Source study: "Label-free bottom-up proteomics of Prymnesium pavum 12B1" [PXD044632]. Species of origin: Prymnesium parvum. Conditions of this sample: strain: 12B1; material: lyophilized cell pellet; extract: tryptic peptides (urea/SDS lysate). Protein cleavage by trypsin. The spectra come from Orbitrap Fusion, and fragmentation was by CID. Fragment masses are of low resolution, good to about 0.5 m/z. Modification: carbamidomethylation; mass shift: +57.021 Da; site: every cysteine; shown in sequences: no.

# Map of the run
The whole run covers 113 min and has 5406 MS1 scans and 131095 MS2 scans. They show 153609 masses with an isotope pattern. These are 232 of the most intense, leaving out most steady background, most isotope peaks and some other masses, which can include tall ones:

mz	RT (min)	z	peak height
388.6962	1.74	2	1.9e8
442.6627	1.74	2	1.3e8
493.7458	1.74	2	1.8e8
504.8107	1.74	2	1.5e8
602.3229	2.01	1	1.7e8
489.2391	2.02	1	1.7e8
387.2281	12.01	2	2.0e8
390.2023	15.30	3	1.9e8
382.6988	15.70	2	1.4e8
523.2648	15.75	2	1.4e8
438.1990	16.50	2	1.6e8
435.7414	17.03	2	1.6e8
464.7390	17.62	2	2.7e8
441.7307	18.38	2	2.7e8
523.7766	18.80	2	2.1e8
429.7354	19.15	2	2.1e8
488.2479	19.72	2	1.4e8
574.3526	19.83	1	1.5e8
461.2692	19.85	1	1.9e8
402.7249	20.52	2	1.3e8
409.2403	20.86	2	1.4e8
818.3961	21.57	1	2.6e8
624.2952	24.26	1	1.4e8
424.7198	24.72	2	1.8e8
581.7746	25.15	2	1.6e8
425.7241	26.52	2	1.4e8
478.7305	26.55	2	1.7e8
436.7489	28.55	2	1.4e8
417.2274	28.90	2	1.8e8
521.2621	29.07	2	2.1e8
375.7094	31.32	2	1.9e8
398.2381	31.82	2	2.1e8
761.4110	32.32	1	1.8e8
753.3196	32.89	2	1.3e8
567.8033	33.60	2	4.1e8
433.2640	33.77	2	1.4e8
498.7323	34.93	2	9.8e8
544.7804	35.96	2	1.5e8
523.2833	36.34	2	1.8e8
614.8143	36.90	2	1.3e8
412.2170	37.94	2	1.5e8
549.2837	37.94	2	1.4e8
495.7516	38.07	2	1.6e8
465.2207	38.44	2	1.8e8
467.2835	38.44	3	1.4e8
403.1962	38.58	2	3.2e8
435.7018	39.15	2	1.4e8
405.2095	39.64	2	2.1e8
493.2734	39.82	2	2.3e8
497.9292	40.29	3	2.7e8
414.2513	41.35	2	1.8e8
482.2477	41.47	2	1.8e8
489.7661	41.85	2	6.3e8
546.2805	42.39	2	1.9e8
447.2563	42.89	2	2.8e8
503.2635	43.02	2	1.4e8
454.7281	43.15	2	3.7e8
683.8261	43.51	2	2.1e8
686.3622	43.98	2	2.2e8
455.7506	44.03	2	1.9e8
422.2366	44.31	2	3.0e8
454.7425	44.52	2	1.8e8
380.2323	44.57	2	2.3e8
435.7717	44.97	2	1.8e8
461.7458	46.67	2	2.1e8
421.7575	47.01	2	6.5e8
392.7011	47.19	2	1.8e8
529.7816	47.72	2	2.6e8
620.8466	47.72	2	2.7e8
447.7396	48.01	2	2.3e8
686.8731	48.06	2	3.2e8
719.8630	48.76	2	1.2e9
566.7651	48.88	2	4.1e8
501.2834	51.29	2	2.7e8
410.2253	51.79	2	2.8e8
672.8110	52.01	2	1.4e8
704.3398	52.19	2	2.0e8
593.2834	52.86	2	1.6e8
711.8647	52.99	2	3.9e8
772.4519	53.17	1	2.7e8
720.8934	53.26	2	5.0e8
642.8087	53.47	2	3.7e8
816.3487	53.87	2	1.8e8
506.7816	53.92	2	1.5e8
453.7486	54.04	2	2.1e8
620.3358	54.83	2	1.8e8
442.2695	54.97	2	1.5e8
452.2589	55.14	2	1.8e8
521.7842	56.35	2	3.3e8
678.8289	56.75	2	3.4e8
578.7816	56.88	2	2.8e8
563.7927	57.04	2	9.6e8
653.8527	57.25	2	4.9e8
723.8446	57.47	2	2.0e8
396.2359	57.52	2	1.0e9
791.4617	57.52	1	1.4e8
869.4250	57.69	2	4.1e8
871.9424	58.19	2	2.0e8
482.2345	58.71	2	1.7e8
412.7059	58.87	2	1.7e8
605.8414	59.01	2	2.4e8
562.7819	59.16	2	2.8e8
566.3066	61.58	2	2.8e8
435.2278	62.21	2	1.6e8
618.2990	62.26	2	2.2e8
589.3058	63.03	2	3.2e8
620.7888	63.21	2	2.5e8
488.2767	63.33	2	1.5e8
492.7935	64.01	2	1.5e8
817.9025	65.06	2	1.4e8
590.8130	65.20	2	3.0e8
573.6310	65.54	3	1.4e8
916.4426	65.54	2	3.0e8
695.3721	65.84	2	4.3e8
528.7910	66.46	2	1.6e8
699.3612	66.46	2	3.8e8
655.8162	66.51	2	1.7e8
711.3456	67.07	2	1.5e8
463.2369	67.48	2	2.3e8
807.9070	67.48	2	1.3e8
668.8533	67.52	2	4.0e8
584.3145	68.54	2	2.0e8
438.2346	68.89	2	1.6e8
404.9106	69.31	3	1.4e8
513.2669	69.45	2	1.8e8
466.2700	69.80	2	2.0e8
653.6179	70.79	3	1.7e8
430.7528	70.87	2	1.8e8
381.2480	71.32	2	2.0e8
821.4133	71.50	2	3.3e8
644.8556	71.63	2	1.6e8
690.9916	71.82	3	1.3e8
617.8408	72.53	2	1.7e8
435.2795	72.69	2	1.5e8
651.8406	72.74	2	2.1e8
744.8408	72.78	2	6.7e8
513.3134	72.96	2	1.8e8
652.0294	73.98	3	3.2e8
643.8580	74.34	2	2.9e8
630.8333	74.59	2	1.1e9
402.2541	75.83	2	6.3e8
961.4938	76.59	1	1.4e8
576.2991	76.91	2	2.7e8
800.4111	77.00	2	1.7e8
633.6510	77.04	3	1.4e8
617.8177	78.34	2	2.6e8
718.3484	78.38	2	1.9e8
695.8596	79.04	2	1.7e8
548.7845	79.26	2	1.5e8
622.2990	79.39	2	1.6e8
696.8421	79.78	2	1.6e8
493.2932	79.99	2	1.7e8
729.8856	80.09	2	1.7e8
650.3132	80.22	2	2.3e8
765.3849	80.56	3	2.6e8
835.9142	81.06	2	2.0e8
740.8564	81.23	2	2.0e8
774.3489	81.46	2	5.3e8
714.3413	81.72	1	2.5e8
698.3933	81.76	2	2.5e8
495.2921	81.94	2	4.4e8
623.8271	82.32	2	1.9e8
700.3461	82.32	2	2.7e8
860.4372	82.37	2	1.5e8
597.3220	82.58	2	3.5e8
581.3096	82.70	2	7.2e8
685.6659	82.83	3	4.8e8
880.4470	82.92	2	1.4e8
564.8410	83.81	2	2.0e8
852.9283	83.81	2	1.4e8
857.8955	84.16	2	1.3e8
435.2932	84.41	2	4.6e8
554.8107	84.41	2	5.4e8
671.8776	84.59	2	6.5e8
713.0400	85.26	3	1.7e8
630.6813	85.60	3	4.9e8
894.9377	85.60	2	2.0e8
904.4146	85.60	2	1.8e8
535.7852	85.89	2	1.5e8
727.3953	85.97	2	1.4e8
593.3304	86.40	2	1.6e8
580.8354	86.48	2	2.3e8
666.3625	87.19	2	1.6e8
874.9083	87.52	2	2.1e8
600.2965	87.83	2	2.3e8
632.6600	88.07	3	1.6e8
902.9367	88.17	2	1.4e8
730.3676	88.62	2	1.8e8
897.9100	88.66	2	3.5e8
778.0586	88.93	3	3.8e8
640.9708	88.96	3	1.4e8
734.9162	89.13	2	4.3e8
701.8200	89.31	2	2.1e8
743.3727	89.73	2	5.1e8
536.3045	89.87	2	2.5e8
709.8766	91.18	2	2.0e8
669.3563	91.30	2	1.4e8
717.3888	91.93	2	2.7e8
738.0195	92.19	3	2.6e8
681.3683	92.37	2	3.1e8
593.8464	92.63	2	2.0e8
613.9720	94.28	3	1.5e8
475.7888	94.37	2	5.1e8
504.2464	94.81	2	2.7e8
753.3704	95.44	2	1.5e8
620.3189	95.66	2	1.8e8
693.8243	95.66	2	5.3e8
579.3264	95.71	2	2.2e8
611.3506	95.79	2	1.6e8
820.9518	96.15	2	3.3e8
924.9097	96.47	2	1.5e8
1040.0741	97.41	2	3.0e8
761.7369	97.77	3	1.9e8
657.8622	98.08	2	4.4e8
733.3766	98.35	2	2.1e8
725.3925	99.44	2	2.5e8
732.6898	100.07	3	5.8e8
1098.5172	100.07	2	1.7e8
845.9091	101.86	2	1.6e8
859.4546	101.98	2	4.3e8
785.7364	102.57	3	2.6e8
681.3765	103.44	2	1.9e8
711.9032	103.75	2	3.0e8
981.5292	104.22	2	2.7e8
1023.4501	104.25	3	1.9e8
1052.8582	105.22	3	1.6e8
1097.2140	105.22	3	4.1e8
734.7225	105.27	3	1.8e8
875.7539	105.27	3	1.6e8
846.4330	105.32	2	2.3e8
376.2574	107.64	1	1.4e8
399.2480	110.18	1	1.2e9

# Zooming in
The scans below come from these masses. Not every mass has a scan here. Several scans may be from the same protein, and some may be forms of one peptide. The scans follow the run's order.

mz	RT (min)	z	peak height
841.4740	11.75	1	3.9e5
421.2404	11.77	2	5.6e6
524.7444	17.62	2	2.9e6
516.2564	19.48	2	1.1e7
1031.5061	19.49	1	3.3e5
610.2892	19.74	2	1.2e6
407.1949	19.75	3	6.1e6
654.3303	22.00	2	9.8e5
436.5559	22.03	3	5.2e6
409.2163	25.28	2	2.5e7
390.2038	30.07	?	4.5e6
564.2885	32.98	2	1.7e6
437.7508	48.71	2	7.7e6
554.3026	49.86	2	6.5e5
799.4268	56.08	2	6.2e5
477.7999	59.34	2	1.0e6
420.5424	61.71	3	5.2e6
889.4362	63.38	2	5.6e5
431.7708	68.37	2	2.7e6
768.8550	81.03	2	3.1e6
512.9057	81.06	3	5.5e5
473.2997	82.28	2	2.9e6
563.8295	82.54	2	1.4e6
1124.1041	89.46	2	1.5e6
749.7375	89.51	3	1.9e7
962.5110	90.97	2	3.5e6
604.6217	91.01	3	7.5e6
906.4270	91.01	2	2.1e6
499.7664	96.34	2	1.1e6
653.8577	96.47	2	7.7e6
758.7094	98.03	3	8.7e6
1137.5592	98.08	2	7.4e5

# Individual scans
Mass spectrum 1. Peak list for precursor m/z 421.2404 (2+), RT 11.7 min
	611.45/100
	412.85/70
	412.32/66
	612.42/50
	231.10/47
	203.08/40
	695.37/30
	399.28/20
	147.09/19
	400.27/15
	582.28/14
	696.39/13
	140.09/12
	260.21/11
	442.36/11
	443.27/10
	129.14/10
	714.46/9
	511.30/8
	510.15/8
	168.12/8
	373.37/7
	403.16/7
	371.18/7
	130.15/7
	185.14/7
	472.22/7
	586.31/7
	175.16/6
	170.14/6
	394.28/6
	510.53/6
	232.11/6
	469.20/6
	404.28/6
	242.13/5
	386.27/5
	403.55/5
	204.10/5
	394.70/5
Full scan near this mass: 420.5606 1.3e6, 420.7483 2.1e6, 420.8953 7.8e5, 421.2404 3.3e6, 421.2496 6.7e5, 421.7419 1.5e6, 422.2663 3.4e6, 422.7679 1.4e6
Peptide call: TETHILK (0.99)
Identified fragments: 129.14 y1-H2O+; 147.09 y1+; 203.08 a2+; 231.10 b2+; 242.13 y2-H2O+; 260.21 y2+; 373.37 y3+; 412.32 prec-H2O++; 469.20 b4+; 582.28 b5+; 611.45 y5+; 612.42 y5+ iso1; 695.37 b6+; 696.39 b6+ iso1

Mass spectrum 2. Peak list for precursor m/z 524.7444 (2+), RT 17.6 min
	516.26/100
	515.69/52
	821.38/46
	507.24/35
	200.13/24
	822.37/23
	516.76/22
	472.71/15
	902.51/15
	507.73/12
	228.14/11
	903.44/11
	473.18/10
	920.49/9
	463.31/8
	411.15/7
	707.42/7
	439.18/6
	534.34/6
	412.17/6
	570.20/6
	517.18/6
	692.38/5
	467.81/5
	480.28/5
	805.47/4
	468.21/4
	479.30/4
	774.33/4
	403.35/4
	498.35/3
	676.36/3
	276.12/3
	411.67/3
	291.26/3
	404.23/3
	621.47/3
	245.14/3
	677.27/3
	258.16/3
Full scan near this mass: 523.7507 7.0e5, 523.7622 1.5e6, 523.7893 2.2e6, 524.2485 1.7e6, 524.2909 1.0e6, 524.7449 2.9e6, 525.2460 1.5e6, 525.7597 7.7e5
Peptide call: NINHMYEK (0.99)
Identified fragments: 200.13 a2+; 228.14 b2+; 258.16 y2-H2O+; 276.12 y2+; 411.15 y6++; 439.18 y3+; 467.81 y7++; 479.30 b4+; 515.69 prec-H2O++; 570.20 y4+; 707.42 y5+; 821.38 y6+; 822.37 y6+ iso1; 902.51 b7+; 903.44 b7+ iso1

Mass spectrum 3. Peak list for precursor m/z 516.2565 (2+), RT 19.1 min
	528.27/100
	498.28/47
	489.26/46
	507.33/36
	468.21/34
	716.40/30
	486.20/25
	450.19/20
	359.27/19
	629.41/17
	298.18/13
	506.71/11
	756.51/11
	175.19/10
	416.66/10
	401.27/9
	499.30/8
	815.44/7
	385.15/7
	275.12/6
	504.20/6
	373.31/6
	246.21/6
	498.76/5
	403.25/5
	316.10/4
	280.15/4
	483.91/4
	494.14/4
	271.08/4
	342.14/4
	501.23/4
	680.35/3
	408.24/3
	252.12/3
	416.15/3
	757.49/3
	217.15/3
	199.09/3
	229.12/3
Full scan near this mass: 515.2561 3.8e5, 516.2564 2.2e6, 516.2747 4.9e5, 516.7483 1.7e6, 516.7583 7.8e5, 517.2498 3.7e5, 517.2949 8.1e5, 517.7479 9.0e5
Peptide call: ESVSTPNAAR (0.99)
Identified fragments: 175.19 y1+; 199.09 b2-H2O+; 217.15 b2+; 229.12 y2-NH3+; 246.21 y2+; 298.18 b3-H2O+; 316.10 b3+; 385.15 b4-H2O+; 403.25 b4+; 408.24 y8++; 486.20 b5-H2O+; 504.20 b5+; 507.33 prec-H2O++; 528.27 y5+; 629.41 y6+; 716.40 y7+; 815.44 y8+

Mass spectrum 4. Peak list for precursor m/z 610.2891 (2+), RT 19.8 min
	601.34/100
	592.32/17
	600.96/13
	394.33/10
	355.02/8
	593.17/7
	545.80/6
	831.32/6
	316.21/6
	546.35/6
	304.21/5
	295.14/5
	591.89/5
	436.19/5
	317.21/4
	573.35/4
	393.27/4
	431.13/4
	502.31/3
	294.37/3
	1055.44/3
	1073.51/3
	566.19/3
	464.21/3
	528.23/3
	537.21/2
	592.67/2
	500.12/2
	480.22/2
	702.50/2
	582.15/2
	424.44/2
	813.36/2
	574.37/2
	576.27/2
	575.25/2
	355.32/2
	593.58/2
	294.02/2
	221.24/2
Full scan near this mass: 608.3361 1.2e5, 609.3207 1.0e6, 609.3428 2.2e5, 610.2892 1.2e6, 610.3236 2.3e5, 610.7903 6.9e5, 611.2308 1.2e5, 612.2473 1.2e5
Peptide call: EMKEEAAFHK (0.99)
Identified fragments: 431.13 y3+; 500.12 b4-H2O+; 502.31 y4+; 545.80 y9++; 573.35 y5+; 574.37 y5+ iso1; 601.34 prec-H2O++; 831.32 y7+; 1055.44 b9-H2O+

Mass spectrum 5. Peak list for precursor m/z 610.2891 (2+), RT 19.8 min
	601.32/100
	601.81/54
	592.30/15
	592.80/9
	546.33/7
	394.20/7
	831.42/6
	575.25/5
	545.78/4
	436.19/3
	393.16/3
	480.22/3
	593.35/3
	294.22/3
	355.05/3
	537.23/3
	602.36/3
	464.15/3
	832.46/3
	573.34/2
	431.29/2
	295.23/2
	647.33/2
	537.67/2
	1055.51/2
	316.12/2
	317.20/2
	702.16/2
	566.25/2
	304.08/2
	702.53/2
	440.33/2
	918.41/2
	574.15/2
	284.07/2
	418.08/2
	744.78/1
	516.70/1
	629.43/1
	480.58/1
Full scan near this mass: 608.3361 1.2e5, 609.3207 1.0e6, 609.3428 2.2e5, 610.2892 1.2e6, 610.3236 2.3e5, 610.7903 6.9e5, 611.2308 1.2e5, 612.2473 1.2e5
The same precursor as scan 4 and at about the same time. Shared peaks include scan 4's y3+, y5+, y7+ and y9++.
Peptide call: EMKEEAAFHK (0.99)
Identified fragments: 431.29 y3+; 480.22 y8++; 545.78 y9++; 573.34 y5+; 601.32 prec-H2O++; 647.33 b5+; 831.42 y7+; 832.46 y7+ iso1; 1055.51 b9-H2O+

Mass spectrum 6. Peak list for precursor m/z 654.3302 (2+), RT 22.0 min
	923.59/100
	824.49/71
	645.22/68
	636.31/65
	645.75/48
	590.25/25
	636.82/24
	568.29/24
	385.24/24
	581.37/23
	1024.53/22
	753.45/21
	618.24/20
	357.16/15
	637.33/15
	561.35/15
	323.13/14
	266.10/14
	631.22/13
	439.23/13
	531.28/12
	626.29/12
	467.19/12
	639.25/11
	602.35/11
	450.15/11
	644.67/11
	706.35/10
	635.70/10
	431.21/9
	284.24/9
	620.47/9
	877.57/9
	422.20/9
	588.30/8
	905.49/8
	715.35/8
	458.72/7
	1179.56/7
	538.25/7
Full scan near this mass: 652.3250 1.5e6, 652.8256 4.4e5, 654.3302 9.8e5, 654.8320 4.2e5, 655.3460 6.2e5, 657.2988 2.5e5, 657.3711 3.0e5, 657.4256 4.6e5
Peptide call: GNNVVANAHFHK (0.99)
Identified fragments: 284.24 y2+; 357.16 a4+; 385.24 b4+; 431.21 y3+; 439.23 b9++; 467.19 b5-NH3+; 538.25 b6-NH3+; 568.29 y4+; 581.37 b11++; 639.25 y5+; 645.22 prec-H2O++; 753.45 y6+; 824.49 y7+; 877.57 b9+; 905.49 y8-H2O+; 923.59 y8+; 1024.53 b10+

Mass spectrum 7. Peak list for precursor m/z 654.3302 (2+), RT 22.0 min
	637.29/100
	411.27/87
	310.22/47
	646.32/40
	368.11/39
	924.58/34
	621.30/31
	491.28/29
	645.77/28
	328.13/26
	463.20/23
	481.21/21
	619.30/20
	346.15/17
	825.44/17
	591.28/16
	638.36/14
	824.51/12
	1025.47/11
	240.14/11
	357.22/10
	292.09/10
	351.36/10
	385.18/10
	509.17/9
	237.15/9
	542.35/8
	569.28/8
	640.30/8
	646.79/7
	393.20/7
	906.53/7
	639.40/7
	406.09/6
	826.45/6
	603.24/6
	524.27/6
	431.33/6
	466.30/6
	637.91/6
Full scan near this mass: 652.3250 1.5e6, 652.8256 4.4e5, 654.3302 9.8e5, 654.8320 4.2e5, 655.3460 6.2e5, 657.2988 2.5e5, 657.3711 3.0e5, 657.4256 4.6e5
The same precursor as scan 6 and at about the same time. Shared peaks include that scan's b4+, y3+ and y7+.
Peptide call: GNNVVANAHFHK (0.90)
Identified fragments: 357.22 a4+; 368.11 b4-NH3+; 385.18 b4+; 431.33 y3+; 466.30 b5-H2O+; 621.30 y5-H2O+; 646.32 prec-NH3++; 824.51 y7+; 906.53 y8-NH3+

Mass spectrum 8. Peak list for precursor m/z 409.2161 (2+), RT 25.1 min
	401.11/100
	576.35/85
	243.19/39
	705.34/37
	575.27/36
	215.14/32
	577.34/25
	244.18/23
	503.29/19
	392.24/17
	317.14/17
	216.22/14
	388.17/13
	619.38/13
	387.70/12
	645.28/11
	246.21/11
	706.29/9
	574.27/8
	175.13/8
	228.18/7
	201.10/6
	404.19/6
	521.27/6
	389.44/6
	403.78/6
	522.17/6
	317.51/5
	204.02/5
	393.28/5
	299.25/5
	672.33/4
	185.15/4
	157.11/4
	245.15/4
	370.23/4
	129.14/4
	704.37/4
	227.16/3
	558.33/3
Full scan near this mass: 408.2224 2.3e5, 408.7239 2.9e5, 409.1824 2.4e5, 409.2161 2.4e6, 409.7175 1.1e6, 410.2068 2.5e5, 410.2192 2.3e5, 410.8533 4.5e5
Peptide call: no confident match

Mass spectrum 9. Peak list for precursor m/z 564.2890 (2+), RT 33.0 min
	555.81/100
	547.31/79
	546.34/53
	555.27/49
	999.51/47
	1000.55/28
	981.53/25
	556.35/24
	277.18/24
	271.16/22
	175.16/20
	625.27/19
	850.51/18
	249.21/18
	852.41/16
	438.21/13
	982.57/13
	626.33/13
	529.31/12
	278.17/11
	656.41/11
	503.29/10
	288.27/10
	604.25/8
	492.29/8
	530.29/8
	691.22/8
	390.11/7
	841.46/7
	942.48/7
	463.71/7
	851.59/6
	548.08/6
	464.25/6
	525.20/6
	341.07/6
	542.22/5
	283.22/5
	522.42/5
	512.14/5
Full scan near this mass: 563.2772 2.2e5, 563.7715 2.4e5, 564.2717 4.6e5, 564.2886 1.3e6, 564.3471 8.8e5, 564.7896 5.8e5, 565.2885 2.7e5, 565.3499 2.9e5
Peptide call: KGTTDIYAMK (0.99)
Identified fragments: 278.17 y2+; 503.29 b5+; 512.14 y4+; 555.27 prec-H2O++; 625.27 y5+; 841.46 y7+; 850.51 b8+; 851.59 b8+ iso1; 942.48 y8+; 981.53 b9+; 982.57 b9+ iso1; 999.51 y9+; 1000.55 y9+ iso1

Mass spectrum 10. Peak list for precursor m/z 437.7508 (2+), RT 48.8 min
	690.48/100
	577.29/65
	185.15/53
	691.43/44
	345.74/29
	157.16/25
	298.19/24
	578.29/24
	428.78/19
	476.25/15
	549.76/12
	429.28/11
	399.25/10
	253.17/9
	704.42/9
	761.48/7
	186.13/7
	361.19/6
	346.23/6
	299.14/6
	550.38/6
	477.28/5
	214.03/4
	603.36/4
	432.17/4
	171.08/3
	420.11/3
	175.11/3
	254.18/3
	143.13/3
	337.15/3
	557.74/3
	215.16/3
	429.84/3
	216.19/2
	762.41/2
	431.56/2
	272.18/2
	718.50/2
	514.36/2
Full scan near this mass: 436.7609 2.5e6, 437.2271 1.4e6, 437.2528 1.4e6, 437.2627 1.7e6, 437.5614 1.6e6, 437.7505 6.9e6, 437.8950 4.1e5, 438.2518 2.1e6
Peptide call: LAITDSVR (0.99)
Identified fragments: 157.16 a2+; 175.11 y1+; 185.15 b2+; 298.19 b3+; 345.74 y6++; 361.19 y3+; 399.25 b4+; 428.78 prec-H2O++; 476.25 y4+; 477.28 y4+ iso1; 514.36 b5+; 577.29 y5+; 578.29 y5+ iso1; 690.48 y6+; 691.43 y6+ iso1; 761.48 y7+; 762.41 y7+ iso1

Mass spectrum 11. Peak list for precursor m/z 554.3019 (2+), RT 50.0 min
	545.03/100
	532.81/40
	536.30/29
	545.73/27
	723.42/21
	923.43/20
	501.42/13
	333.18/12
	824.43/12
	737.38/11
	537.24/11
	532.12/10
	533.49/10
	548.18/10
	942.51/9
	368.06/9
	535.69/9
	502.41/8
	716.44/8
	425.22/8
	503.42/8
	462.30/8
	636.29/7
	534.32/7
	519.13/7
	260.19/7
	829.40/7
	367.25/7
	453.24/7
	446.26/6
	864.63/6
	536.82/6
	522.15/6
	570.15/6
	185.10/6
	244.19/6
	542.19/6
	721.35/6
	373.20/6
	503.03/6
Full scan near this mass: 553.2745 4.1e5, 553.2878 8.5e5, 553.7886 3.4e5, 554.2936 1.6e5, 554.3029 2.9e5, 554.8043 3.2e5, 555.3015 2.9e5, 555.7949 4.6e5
Peptide call: LASLSYTQPK (0.90)
Identified fragments: 185.10 b2+; 367.25 b4-H2O+; 462.30 y8++; 545.03 prec-H2O++; 636.29 y5+; 723.42 y6+; 864.63 b8+; 923.43 y8+

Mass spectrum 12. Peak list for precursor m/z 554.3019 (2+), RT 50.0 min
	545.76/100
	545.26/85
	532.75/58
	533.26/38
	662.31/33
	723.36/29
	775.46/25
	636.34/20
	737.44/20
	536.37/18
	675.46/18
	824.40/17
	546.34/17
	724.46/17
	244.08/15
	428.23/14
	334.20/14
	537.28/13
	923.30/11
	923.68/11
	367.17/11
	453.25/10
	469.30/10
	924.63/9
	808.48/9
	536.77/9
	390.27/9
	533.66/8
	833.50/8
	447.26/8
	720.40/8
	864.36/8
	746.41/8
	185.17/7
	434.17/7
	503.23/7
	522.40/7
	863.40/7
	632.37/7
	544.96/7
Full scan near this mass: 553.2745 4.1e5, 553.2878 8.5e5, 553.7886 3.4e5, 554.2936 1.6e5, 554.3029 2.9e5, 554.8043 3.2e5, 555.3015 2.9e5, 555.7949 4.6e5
The same precursor as scan 11 and at about the same time. Recurring here: that scan's b2+, b8+, y5+, y6+ and y8+.
Peptide call: LASLSYTQPK (0.90)
Identified fragments: 185.17 b2+; 244.08 y2+ or a3+; 367.17 b4-H2O+; 545.76 prec-H2O++; 636.34 y5+; 723.36 y6+; 724.46 y6+ iso1; 864.36 b8+; 923.30 y8+

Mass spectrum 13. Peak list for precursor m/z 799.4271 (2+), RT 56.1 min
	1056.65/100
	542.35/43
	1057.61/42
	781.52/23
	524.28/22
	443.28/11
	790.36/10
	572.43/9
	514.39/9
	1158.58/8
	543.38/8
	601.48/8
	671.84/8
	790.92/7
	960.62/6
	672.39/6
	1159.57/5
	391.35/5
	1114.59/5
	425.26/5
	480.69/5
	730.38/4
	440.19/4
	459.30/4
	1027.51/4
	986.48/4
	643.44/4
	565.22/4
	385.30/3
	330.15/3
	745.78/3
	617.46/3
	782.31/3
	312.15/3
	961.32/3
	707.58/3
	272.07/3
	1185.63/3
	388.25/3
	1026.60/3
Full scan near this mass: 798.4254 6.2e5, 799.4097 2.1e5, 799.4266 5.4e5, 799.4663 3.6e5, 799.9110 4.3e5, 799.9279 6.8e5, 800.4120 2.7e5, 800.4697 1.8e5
Peptide call: VETLVPQTSAPQATR (0.99)
Identified fragments: 312.15 b3-H2O+; 330.15 b3+; 425.26 b4-H2O+; 443.28 b4+; 514.39 a5+; 524.28 b5-H2O+; 542.35 b5+; 543.38 b5+ iso1; 572.43 y5+; 643.44 y6+; 730.38 y7+; 790.36 prec-H2O++; 1026.60 b10+; 1056.65 y10+; 1057.61 y10+ iso1

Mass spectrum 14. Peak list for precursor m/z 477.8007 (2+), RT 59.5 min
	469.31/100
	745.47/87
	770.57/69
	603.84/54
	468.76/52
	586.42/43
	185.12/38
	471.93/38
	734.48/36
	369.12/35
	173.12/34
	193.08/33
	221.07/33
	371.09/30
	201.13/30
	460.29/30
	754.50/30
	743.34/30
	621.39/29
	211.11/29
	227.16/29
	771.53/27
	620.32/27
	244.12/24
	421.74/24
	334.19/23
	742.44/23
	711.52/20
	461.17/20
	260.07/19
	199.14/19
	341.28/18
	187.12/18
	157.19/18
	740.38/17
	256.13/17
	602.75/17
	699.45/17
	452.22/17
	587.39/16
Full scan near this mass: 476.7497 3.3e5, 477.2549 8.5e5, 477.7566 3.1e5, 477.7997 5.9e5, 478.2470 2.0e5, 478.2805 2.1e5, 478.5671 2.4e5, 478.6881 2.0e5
Peptide call: LAALTLQPK (0.99)
Identified fragments: 157.19 a2+; 185.12 b2+; 227.16 y2-NH3+; 244.12 y2+; 256.13 b3+; 341.28 a4+ or y6-H2O++; 369.12 b4+; 452.22 b5-H2O+; 468.76 prec-H2O++; 586.42 y5+; 587.39 y5+ iso1; 699.45 y6+; 711.52 b7+; 770.57 y7+; 771.53 y7+ iso1

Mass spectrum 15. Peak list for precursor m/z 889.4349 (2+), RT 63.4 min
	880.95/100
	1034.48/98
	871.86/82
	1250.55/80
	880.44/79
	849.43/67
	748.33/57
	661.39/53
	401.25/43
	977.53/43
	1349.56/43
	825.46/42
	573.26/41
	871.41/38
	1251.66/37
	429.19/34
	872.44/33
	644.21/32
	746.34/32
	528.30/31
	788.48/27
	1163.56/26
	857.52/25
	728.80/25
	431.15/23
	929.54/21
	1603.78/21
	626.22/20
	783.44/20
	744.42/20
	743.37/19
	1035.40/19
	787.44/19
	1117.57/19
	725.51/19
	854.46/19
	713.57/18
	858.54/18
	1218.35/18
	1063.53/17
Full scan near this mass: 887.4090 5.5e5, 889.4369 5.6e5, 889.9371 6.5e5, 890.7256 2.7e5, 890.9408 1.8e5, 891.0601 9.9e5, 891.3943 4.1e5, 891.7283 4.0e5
Peptide call: LMALVSEGGATSTEQQR (0.99)
Identified fragments: 401.25 a4+; 429.19 b4+; 431.15 y3+; 528.30 b5+; 626.22 y12++; 661.39 y5+; 744.42 b7+; 748.33 y6+; 783.44 b8-H2O+; 849.43 y7+; 880.44 prec-H2O++; 929.54 b10+; 977.53 y9+; 1034.48 y10+; 1035.40 y10+ iso1; 1117.57 b12+; 1163.56 y11+; 1250.55 y12+; 1251.66 y12+ iso1; 1349.56 y13+; 1603.78 b16+

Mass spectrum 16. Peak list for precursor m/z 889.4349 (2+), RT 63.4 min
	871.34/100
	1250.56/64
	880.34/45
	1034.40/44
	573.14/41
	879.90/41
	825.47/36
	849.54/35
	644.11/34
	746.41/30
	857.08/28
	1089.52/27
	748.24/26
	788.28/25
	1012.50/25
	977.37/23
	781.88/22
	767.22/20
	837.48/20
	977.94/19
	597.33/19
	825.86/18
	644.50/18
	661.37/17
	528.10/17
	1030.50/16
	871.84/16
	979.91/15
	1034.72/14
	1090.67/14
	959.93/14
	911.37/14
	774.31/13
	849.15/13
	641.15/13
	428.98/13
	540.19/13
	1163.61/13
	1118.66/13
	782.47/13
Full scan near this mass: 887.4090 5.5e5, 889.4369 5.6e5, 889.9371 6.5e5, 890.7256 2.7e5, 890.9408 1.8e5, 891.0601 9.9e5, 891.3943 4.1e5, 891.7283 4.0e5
The same precursor as scan 15 and at about the same time. The peaks in common include scan 15's b5+, y5+, y6+, y7+, y9+, y10+, y11+ and y12+.
Peptide call: LMALVSEGGATSTEQQR (0.99)
Identified fragments: 428.98 b4+; 528.10 b5+; 597.33 b6-H2O+; 661.37 y5+; 748.24 y6+; 849.54 y7+; 880.34 prec-H2O++; 911.37 b10-H2O+; 977.37 y9+; 1012.50 b11-H2O+; 1030.50 b11+; 1034.40 y10+; 1163.61 y11+; 1250.56 y12+

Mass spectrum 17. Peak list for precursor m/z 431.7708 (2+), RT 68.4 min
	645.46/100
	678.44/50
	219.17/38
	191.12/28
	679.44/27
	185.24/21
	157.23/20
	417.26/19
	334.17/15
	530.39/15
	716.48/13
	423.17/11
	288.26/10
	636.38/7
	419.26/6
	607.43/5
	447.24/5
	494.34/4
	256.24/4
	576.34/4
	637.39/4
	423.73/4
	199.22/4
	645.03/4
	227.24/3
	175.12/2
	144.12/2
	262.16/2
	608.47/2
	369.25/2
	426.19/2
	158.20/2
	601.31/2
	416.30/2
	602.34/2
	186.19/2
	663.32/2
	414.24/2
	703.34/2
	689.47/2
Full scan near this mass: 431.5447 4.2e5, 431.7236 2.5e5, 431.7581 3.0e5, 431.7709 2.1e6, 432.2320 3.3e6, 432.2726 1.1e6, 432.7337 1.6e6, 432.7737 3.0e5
Peptide call: AIALYLAK (0.99)
Identified fragments: 157.23 a2+; 185.24 b2+; 256.24 b3+; 369.25 b4+; 494.34 y4+; 607.43 y5+; 608.47 y5+ iso1; 645.46 b6+; 678.44 y6+; 679.44 y6+ iso1; 716.48 b7+

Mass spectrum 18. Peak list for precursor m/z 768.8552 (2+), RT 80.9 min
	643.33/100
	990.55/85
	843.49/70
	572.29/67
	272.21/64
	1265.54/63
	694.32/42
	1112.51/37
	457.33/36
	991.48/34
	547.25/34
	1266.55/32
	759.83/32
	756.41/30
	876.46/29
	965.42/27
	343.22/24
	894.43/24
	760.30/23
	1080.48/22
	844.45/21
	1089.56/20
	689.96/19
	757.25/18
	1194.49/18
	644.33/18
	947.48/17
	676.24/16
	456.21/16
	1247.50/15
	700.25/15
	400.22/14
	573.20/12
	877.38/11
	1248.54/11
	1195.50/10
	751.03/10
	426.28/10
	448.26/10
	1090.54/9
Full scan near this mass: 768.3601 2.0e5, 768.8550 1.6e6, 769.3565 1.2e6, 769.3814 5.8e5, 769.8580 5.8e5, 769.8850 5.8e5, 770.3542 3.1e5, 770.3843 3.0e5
Peptide call: SAECVFSLADGGAPR (0.99)
Identified fragments: 272.21 y2+; 343.22 y3+; 400.22 y4+; 448.26 b4+; 457.33 y5+; 547.25 b5+; 572.29 y6+; 573.20 y6+ iso1; 643.33 y7+; 644.33 y7+ iso1; 676.24 b6-H2O+; 689.96 y13++; 694.32 b6+; 756.41 y8+; 757.25 y8+ iso1; 759.83 prec-H2O++; 843.49 y9+; 844.45 y9+ iso1; 876.46 b8-H2O+; 877.38 b8-H2O+ iso1; 894.43 b8+; 947.48 b9-H2O+; 965.42 b9+; 990.55 y10+; 991.48 y10+ iso1; 1080.48 b10+; 1089.56 y11+; 1090.54 y11+ iso1; 1194.49 b12+; 1195.50 b12+ iso1; 1247.50 b13-H2O+; 1248.54 b13-H2O+ iso1; 1265.54 b13+; 1266.55 b13+ iso1

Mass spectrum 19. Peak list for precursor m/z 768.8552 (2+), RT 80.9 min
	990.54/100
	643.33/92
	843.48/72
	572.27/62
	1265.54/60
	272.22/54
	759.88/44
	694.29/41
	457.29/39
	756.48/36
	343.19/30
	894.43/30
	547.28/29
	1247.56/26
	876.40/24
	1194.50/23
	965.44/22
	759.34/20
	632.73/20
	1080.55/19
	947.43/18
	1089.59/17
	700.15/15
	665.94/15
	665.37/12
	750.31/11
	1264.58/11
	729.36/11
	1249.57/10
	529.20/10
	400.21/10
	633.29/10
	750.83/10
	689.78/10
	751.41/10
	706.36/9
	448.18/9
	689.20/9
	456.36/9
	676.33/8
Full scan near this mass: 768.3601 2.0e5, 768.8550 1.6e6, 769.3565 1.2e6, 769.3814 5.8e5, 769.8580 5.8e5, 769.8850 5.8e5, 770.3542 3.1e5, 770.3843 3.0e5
Same precursor as scan 18 and at about the same time. The peaks in common include scan 18's y5+, y6+, y7+, y8+, y9+, y10+, y11+ and y13++.
Peptide call: SAECVFSLADGGAPR (0.99)
Identified fragments: 272.22 y2+; 343.19 y3+; 400.21 y4+; 448.18 b4+; 457.29 y5+; 529.20 b5-H2O+; 547.28 b5+; 572.27 y6+; 643.33 y7+; 676.33 b6-H2O+; 689.78 y13++; 694.29 b6+; 756.48 y8+; 759.88 prec-H2O++; 843.48 y9+; 876.40 b8-H2O+; 894.43 b8+; 947.43 b9-H2O+; 965.44 b9+; 990.54 y10+; 1080.55 b10+; 1089.59 y11+; 1194.50 b12+; 1247.56 b13-H2O+; 1249.57 y12+; 1265.54 b13+

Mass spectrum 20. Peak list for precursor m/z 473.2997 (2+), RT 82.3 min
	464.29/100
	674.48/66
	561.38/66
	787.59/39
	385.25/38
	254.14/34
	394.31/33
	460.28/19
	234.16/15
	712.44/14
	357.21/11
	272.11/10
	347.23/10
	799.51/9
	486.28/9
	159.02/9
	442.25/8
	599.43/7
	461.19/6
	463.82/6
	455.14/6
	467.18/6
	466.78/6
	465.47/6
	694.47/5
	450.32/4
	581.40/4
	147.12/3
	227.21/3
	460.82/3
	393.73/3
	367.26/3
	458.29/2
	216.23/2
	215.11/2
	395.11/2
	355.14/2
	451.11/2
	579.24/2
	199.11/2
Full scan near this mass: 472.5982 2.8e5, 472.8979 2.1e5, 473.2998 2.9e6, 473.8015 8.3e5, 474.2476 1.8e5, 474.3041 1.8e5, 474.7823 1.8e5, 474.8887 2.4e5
Peptide call: GTLITILSK (0.99)
Identified fragments: 147.12 y1+; 159.02 b2+; 216.23 y2-H2O+; 234.16 y2+; 254.14 b3-H2O+; 272.11 b3+; 347.23 y3+; 357.21 a4+; 367.26 b4-H2O+; 385.25 b4+; 394.31 y7++; 442.25 y4-H2O+; 458.29 a5+; 460.28 y4+; 464.29 prec-H2O++; 486.28 b5+; 561.38 y5+; 581.40 b6-H2O+; 599.43 b6+; 674.48 y6+; 694.47 b7-H2O+; 712.44 b7+; 787.59 y7+; 799.51 b8+

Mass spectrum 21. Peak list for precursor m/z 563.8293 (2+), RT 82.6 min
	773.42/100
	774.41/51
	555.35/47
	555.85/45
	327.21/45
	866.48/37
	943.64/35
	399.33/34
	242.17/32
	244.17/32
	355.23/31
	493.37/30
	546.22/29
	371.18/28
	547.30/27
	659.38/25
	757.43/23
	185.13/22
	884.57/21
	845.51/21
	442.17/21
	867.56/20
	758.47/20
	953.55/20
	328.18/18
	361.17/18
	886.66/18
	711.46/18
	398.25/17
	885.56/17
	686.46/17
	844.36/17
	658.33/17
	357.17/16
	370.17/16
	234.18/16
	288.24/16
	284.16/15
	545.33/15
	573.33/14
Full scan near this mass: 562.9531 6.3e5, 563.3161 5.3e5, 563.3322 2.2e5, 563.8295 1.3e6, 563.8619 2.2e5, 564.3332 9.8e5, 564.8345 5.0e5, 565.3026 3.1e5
Peptide call: AAVGAVLQELR (0.99)
Identified fragments: 242.17 b3+; 288.24 y2+; 370.17 b5+; 545.33 y4+; 658.33 y5+; 757.43 y6+

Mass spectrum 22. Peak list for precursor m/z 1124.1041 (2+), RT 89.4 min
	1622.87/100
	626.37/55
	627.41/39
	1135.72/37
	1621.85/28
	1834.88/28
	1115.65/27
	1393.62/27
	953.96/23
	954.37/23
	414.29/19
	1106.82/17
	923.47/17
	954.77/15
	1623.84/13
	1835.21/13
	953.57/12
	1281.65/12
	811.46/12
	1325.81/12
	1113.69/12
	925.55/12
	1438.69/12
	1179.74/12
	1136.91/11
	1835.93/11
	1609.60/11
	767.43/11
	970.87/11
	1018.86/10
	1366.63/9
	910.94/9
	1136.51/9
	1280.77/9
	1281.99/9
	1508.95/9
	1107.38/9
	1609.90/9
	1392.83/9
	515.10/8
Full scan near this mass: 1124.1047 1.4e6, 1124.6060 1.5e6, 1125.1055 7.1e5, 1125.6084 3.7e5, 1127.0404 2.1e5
Peptide call: LVEPTVTDKEPDIAIPDGLPK (0.90)
Identified fragments: 414.29 y4+; 626.37 y6+; 811.46 b15++; 923.47 y9+; 953.57 y18++; 1135.72 y11+; 1392.83 y13+; 1508.95 b14+; 1621.85 b15+

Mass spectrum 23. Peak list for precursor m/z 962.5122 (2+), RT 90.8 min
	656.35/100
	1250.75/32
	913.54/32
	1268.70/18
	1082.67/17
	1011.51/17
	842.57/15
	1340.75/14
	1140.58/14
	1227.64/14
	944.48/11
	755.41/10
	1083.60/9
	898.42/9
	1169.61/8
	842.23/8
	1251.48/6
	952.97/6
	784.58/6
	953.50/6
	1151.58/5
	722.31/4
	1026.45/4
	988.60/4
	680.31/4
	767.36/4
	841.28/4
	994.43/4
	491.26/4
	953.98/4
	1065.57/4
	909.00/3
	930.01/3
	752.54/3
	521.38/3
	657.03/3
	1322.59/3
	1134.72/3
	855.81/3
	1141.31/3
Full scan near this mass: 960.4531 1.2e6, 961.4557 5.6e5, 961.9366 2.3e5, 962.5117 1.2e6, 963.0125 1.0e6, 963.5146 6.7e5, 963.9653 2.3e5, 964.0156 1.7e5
Peptide call: AGINEVLSGGIASVPAANAGR (0.99)
Identified fragments: 656.35 y7+; 680.31 b7-NH3+; 755.41 y8+; 767.36 b8-NH3+; 842.57 y9+; 898.42 b10+; 913.54 y10+; 953.50 prec-H2O++; 994.43 b11-NH3+; 1011.51 b11+; 1026.45 y11+; 1082.67 b12+; 1083.60 y12+; 1140.58 y13+; 1151.58 b13-H2O+; 1169.61 b13+; 1227.64 y14+; 1250.75 b14-H2O+; 1268.70 b14+; 1340.75 y15+

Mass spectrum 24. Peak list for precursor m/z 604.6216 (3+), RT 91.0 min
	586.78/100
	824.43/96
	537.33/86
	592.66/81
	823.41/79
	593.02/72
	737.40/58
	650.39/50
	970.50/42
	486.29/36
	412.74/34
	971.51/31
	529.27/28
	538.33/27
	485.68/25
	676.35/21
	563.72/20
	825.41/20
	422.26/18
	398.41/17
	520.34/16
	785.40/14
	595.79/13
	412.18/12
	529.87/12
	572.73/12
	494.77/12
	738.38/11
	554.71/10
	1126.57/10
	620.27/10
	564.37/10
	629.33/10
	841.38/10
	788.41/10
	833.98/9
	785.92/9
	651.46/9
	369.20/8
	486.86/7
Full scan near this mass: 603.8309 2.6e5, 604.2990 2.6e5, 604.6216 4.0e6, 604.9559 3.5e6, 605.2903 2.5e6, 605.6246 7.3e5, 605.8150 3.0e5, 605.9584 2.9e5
Peptide call: ELENHAFFSSLDFQK (0.99)
Identified fragments: 369.20 y6++; 412.18 b7-H2O++; 412.74 y7++; 422.26 y3+; 486.29 b4+ or y8++; 494.77 b8++; 520.34 y4-NH3+; 529.27 b9-H2O++; 537.33 y4+; 572.73 b10-H2O++; 595.79 y10++; 629.33 b11-H2O++; 650.39 y5+; 651.46 y5+ iso1; 676.35 b6-H2O+; 737.40 y6+; 738.38 y6+ iso1; 785.40 y13++; 823.41 b7-H2O+; 824.43 y7+; 825.41 y7+ iso1; 841.38 b7+; 970.50 b8-H2O+

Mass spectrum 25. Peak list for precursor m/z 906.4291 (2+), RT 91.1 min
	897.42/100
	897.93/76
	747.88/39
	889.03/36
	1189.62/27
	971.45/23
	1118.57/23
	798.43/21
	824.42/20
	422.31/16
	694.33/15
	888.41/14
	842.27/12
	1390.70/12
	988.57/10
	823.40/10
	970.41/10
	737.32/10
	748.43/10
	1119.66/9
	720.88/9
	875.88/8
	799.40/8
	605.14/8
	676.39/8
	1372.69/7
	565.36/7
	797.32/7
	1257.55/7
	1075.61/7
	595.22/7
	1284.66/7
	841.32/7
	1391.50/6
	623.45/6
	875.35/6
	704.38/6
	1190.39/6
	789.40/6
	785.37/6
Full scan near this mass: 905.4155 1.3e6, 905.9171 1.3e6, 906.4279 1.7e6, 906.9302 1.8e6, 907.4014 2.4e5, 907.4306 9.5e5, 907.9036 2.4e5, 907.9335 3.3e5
The same neutral mass as scan 24, at another charge and at about the same time. Shared peaks include scan 24's b7+, y3+, y6+, y7+ and y13++.
Peptide call: ELENHAFFSSLDFQK (0.99)
Identified fragments: 422.31 y3+; 605.14 b5-H2O+; 623.45 b5+; 676.39 b6-H2O+; 694.33 b6+; 720.88 y12++; 737.32 y6+; 785.37 y13++; 823.40 b7-H2O+; 824.42 y7+; 841.32 b7+; 842.27 y14++; 897.42 prec-H2O++; 970.41 b8-H2O+; 971.45 y8+; 988.57 b8+; 1075.61 b9+; 1118.57 y9+; 1119.66 y9+ iso1; 1189.62 y10+; 1257.55 b11-H2O+; 1372.69 b12-H2O+; 1390.70 b12+; 1391.50 b12+ iso1

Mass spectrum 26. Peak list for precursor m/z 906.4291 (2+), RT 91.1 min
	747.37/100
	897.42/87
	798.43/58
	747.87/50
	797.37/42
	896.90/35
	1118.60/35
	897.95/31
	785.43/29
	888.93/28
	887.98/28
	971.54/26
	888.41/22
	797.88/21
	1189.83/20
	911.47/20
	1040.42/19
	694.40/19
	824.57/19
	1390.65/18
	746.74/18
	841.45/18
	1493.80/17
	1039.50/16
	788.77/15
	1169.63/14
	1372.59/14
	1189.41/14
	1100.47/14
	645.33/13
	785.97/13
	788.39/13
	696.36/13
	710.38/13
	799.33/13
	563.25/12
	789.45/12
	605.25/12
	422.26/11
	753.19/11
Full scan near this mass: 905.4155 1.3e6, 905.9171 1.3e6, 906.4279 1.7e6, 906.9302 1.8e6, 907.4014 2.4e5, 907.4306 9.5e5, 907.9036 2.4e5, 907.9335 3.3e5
The same precursor as scan 25 and at about the same time. Recurring here: scan 25's b6+, b7+, b12+, y3+, y8+, y9+ and y13++.
Peptide call: ELENHAFFSSLDFQK (0.90)
Identified fragments: 422.26 y3+; 605.25 b5-H2O+; 694.40 b6+; 785.43 y13++; 824.57 y7+ or b14-H2O++; 841.45 b7+; 897.42 prec-H2O++; 971.54 y8+; 1118.60 y9+; 1372.59 b12-H2O+; 1390.65 b12+

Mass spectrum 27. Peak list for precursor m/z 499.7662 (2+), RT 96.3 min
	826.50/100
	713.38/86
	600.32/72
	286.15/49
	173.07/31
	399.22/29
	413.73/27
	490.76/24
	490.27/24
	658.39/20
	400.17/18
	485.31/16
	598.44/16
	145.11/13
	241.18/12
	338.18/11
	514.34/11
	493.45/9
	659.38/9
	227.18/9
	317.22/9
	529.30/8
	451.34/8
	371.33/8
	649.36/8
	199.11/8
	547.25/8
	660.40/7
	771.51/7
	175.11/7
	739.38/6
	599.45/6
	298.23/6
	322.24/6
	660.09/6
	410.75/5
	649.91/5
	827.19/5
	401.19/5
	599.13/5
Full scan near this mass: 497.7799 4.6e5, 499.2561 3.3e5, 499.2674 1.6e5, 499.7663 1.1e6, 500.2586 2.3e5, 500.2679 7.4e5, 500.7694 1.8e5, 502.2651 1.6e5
Peptide call: TALLDYFR (0.99)
Identified fragments: 145.11 a2+; 173.07 b2+; 175.11 y1+; 286.15 b3+; 322.24 y2+; 371.33 a4+; 399.22 b4+; 413.73 y6++; 485.31 y3+; 490.76 prec-H2O++; 514.34 b5+; 600.32 y4+; 649.36 a6+; 713.38 y5+; 826.50 y6+

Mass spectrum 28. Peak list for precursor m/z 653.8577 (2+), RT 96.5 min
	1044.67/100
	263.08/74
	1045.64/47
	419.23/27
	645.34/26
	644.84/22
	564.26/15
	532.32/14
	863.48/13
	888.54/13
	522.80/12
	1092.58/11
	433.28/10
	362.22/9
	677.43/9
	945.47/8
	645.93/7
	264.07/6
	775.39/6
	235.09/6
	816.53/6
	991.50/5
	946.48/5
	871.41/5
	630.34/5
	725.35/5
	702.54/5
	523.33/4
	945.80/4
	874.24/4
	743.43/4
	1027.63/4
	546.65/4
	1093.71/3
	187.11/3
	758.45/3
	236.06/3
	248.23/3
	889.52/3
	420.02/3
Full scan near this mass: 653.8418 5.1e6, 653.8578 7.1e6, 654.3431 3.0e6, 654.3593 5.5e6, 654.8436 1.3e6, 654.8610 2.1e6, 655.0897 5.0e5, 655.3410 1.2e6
Peptide call: none found

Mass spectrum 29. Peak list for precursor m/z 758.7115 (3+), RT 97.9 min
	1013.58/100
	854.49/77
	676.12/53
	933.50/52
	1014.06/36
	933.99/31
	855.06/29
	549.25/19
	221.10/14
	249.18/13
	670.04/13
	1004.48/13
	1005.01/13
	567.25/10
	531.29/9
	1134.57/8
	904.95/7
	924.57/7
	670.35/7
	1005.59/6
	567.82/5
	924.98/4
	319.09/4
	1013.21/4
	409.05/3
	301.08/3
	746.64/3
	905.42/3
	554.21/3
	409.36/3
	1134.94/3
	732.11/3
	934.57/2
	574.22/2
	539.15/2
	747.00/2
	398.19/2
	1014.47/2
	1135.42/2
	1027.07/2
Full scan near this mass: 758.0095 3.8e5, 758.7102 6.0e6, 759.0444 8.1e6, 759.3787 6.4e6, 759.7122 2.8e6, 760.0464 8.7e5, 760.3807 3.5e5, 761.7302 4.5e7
Peptide call: TFCGTPEYLAPEILQGVGHGK (0.90)
Identified fragments: 221.10 a2+; 249.18 b2+; 398.19 y4+; 409.05 b3+; 549.25 b5-H2O+; 554.21 y6+; 567.25 b5+; 567.82 y11++; 670.04 y19-H2O+++; 676.12 y19+++; 854.49 y16++; 904.95 y17++; 924.57 y18-H2O++; 933.50 y18++; 1004.48 y19-H2O++; 1013.58 y19++; 1134.57 y11+

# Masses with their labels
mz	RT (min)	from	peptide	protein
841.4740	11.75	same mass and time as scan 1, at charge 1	TETHILK	Non-specific serine/threonine protein kinase (A0AB34J709)
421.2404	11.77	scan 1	TETHILK	Non-specific serine/threonine protein kinase (A0AB34J709)
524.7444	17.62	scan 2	NINHMYEK	Non-specific serine/threonine protein kinase (A0AB34J709)
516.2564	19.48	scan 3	ESVSTPNAAR	Non-specific serine/threonine protein kinase (A0AB34J709)
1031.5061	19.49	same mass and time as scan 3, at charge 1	ESVSTPNAAR	Non-specific serine/threonine protein kinase (A0AB34J709)
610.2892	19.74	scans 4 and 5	EMKEEAAFHK	60S ribosomal protein L13 (A0AB34IBJ8)
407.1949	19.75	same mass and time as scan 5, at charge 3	EMKEEAAFHK	60S ribosomal protein L13 (A0AB34IBJ8)
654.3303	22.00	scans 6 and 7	GNNVVANAHFHK	60S ribosomal protein L13 (A0AB34IBJ8)
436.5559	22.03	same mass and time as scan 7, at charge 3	GNNVVANAHFHK	60S ribosomal protein L13 (A0AB34IBJ8)
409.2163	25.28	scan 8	not assigned	-
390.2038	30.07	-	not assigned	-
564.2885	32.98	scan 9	KGTTDIYAMK	Non-specific serine/threonine protein kinase (A0AB34J709)
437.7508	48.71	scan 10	LAITDSVR	Saccharopine dehydrogenase NADP binding domain-containing protein (A0AB34JK19)
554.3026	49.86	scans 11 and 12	LASLSYTQPK	ubiquitinyl hydrolase 1 (A0AB34J6H3)
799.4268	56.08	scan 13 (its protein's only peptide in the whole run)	VETLVPQTSAPQATR	POTRA domain-containing protein (A0AB34ICD8) (rests on one peptide)
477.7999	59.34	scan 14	LAALTLQPK	ubiquitinyl hydrolase 1 (A0AB34J6H3)
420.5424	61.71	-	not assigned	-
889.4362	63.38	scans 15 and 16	LMALVSEGGATSTEQQR	ubiquitinyl hydrolase 1 (A0AB34J6H3)
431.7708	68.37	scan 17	AIALYLAK	Saccharopine dehydrogenase NADP binding domain-containing protein (A0AB34JK19)
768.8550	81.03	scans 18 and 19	SAECVFSLADGGAPR	Saccharopine dehydrogenase NADP binding domain-containing protein (A0AB34JK19)
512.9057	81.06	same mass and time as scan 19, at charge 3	SAECVFSLADGGAPR	Saccharopine dehydrogenase NADP binding domain-containing protein (A0AB34JK19)
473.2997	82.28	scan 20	GTLITILSK	Saccharopine dehydrogenase NADP binding domain-containing protein (A0AB34JK19)
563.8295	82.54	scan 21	AAVGAVLQELR	ubiquitinyl hydrolase 1 (A0AB34J6H3)
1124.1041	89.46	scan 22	LVEPTVTDKEPDIAIPDGLPK	Non-specific serine/threonine protein kinase (A0AB34J709)
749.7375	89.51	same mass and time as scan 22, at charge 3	LVEPTVTDKEPDIAIPDGLPK	Non-specific serine/threonine protein kinase (A0AB34J709)
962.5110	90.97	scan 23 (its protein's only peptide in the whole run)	AGINEVLSGGIASVPAANAGR	Uncharacterized protein (A0AB34K0A1) (rests on one peptide)
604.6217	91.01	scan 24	ELENHAFFSSLDFQK	Non-specific serine/threonine protein kinase (A0AB34J709)
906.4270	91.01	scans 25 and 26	ELENHAFFSSLDFQK	Non-specific serine/threonine protein kinase (A0AB34J709)
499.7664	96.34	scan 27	TALLDYFR	ubiquitinyl hydrolase 1 (A0AB34J6H3)
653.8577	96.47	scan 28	not assigned	-
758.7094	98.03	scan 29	TFCGTPEYLAPEILQGVGHGK	Non-specific serine/threonine protein kinase (A0AB34J709)
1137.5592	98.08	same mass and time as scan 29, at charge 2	TFCGTPEYLAPEILQGVGHGK	Non-specific serine/threonine protein kinase (A0AB34J709)

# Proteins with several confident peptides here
- Scans 1, 2, 3, 9, 22, 24, 25, 26 and 29: 7 peptides of Non-specific serine/threonine protein kinase (AB1Y20_003527, A0AB34J709). These scans cover residues 62-82, 108-117, 135-141, 235-265, 290-297 and 338-352 of its 414 residues.
- Scans 4, 5, 6 and 7: 2 peptides of 60S ribosomal protein L13 (AB1Y20_017154, A0AB34IBJ8). These scans cover residues 4-15 and 172-181 of its 207 residues.
- Scans 10, 17, 18, 19 and 20: 4 peptides of Saccharopine dehydrogenase NADP binding domain-containing protein (AB1Y20_022617, A0AB34JK19). These scans cover residues 23-30 and 159-190 of its 404 residues.
- Scans 11, 12, 14, 15, 16, 21 and 27: 5 peptides of ubiquitinyl hydrolase 1 (AB1Y20_005685, A0AB34J6H3). These scans cover residues 623-630, 1861-1870, 2179-2195, 3494-3504 and 3774-3782 of its 4619 residues.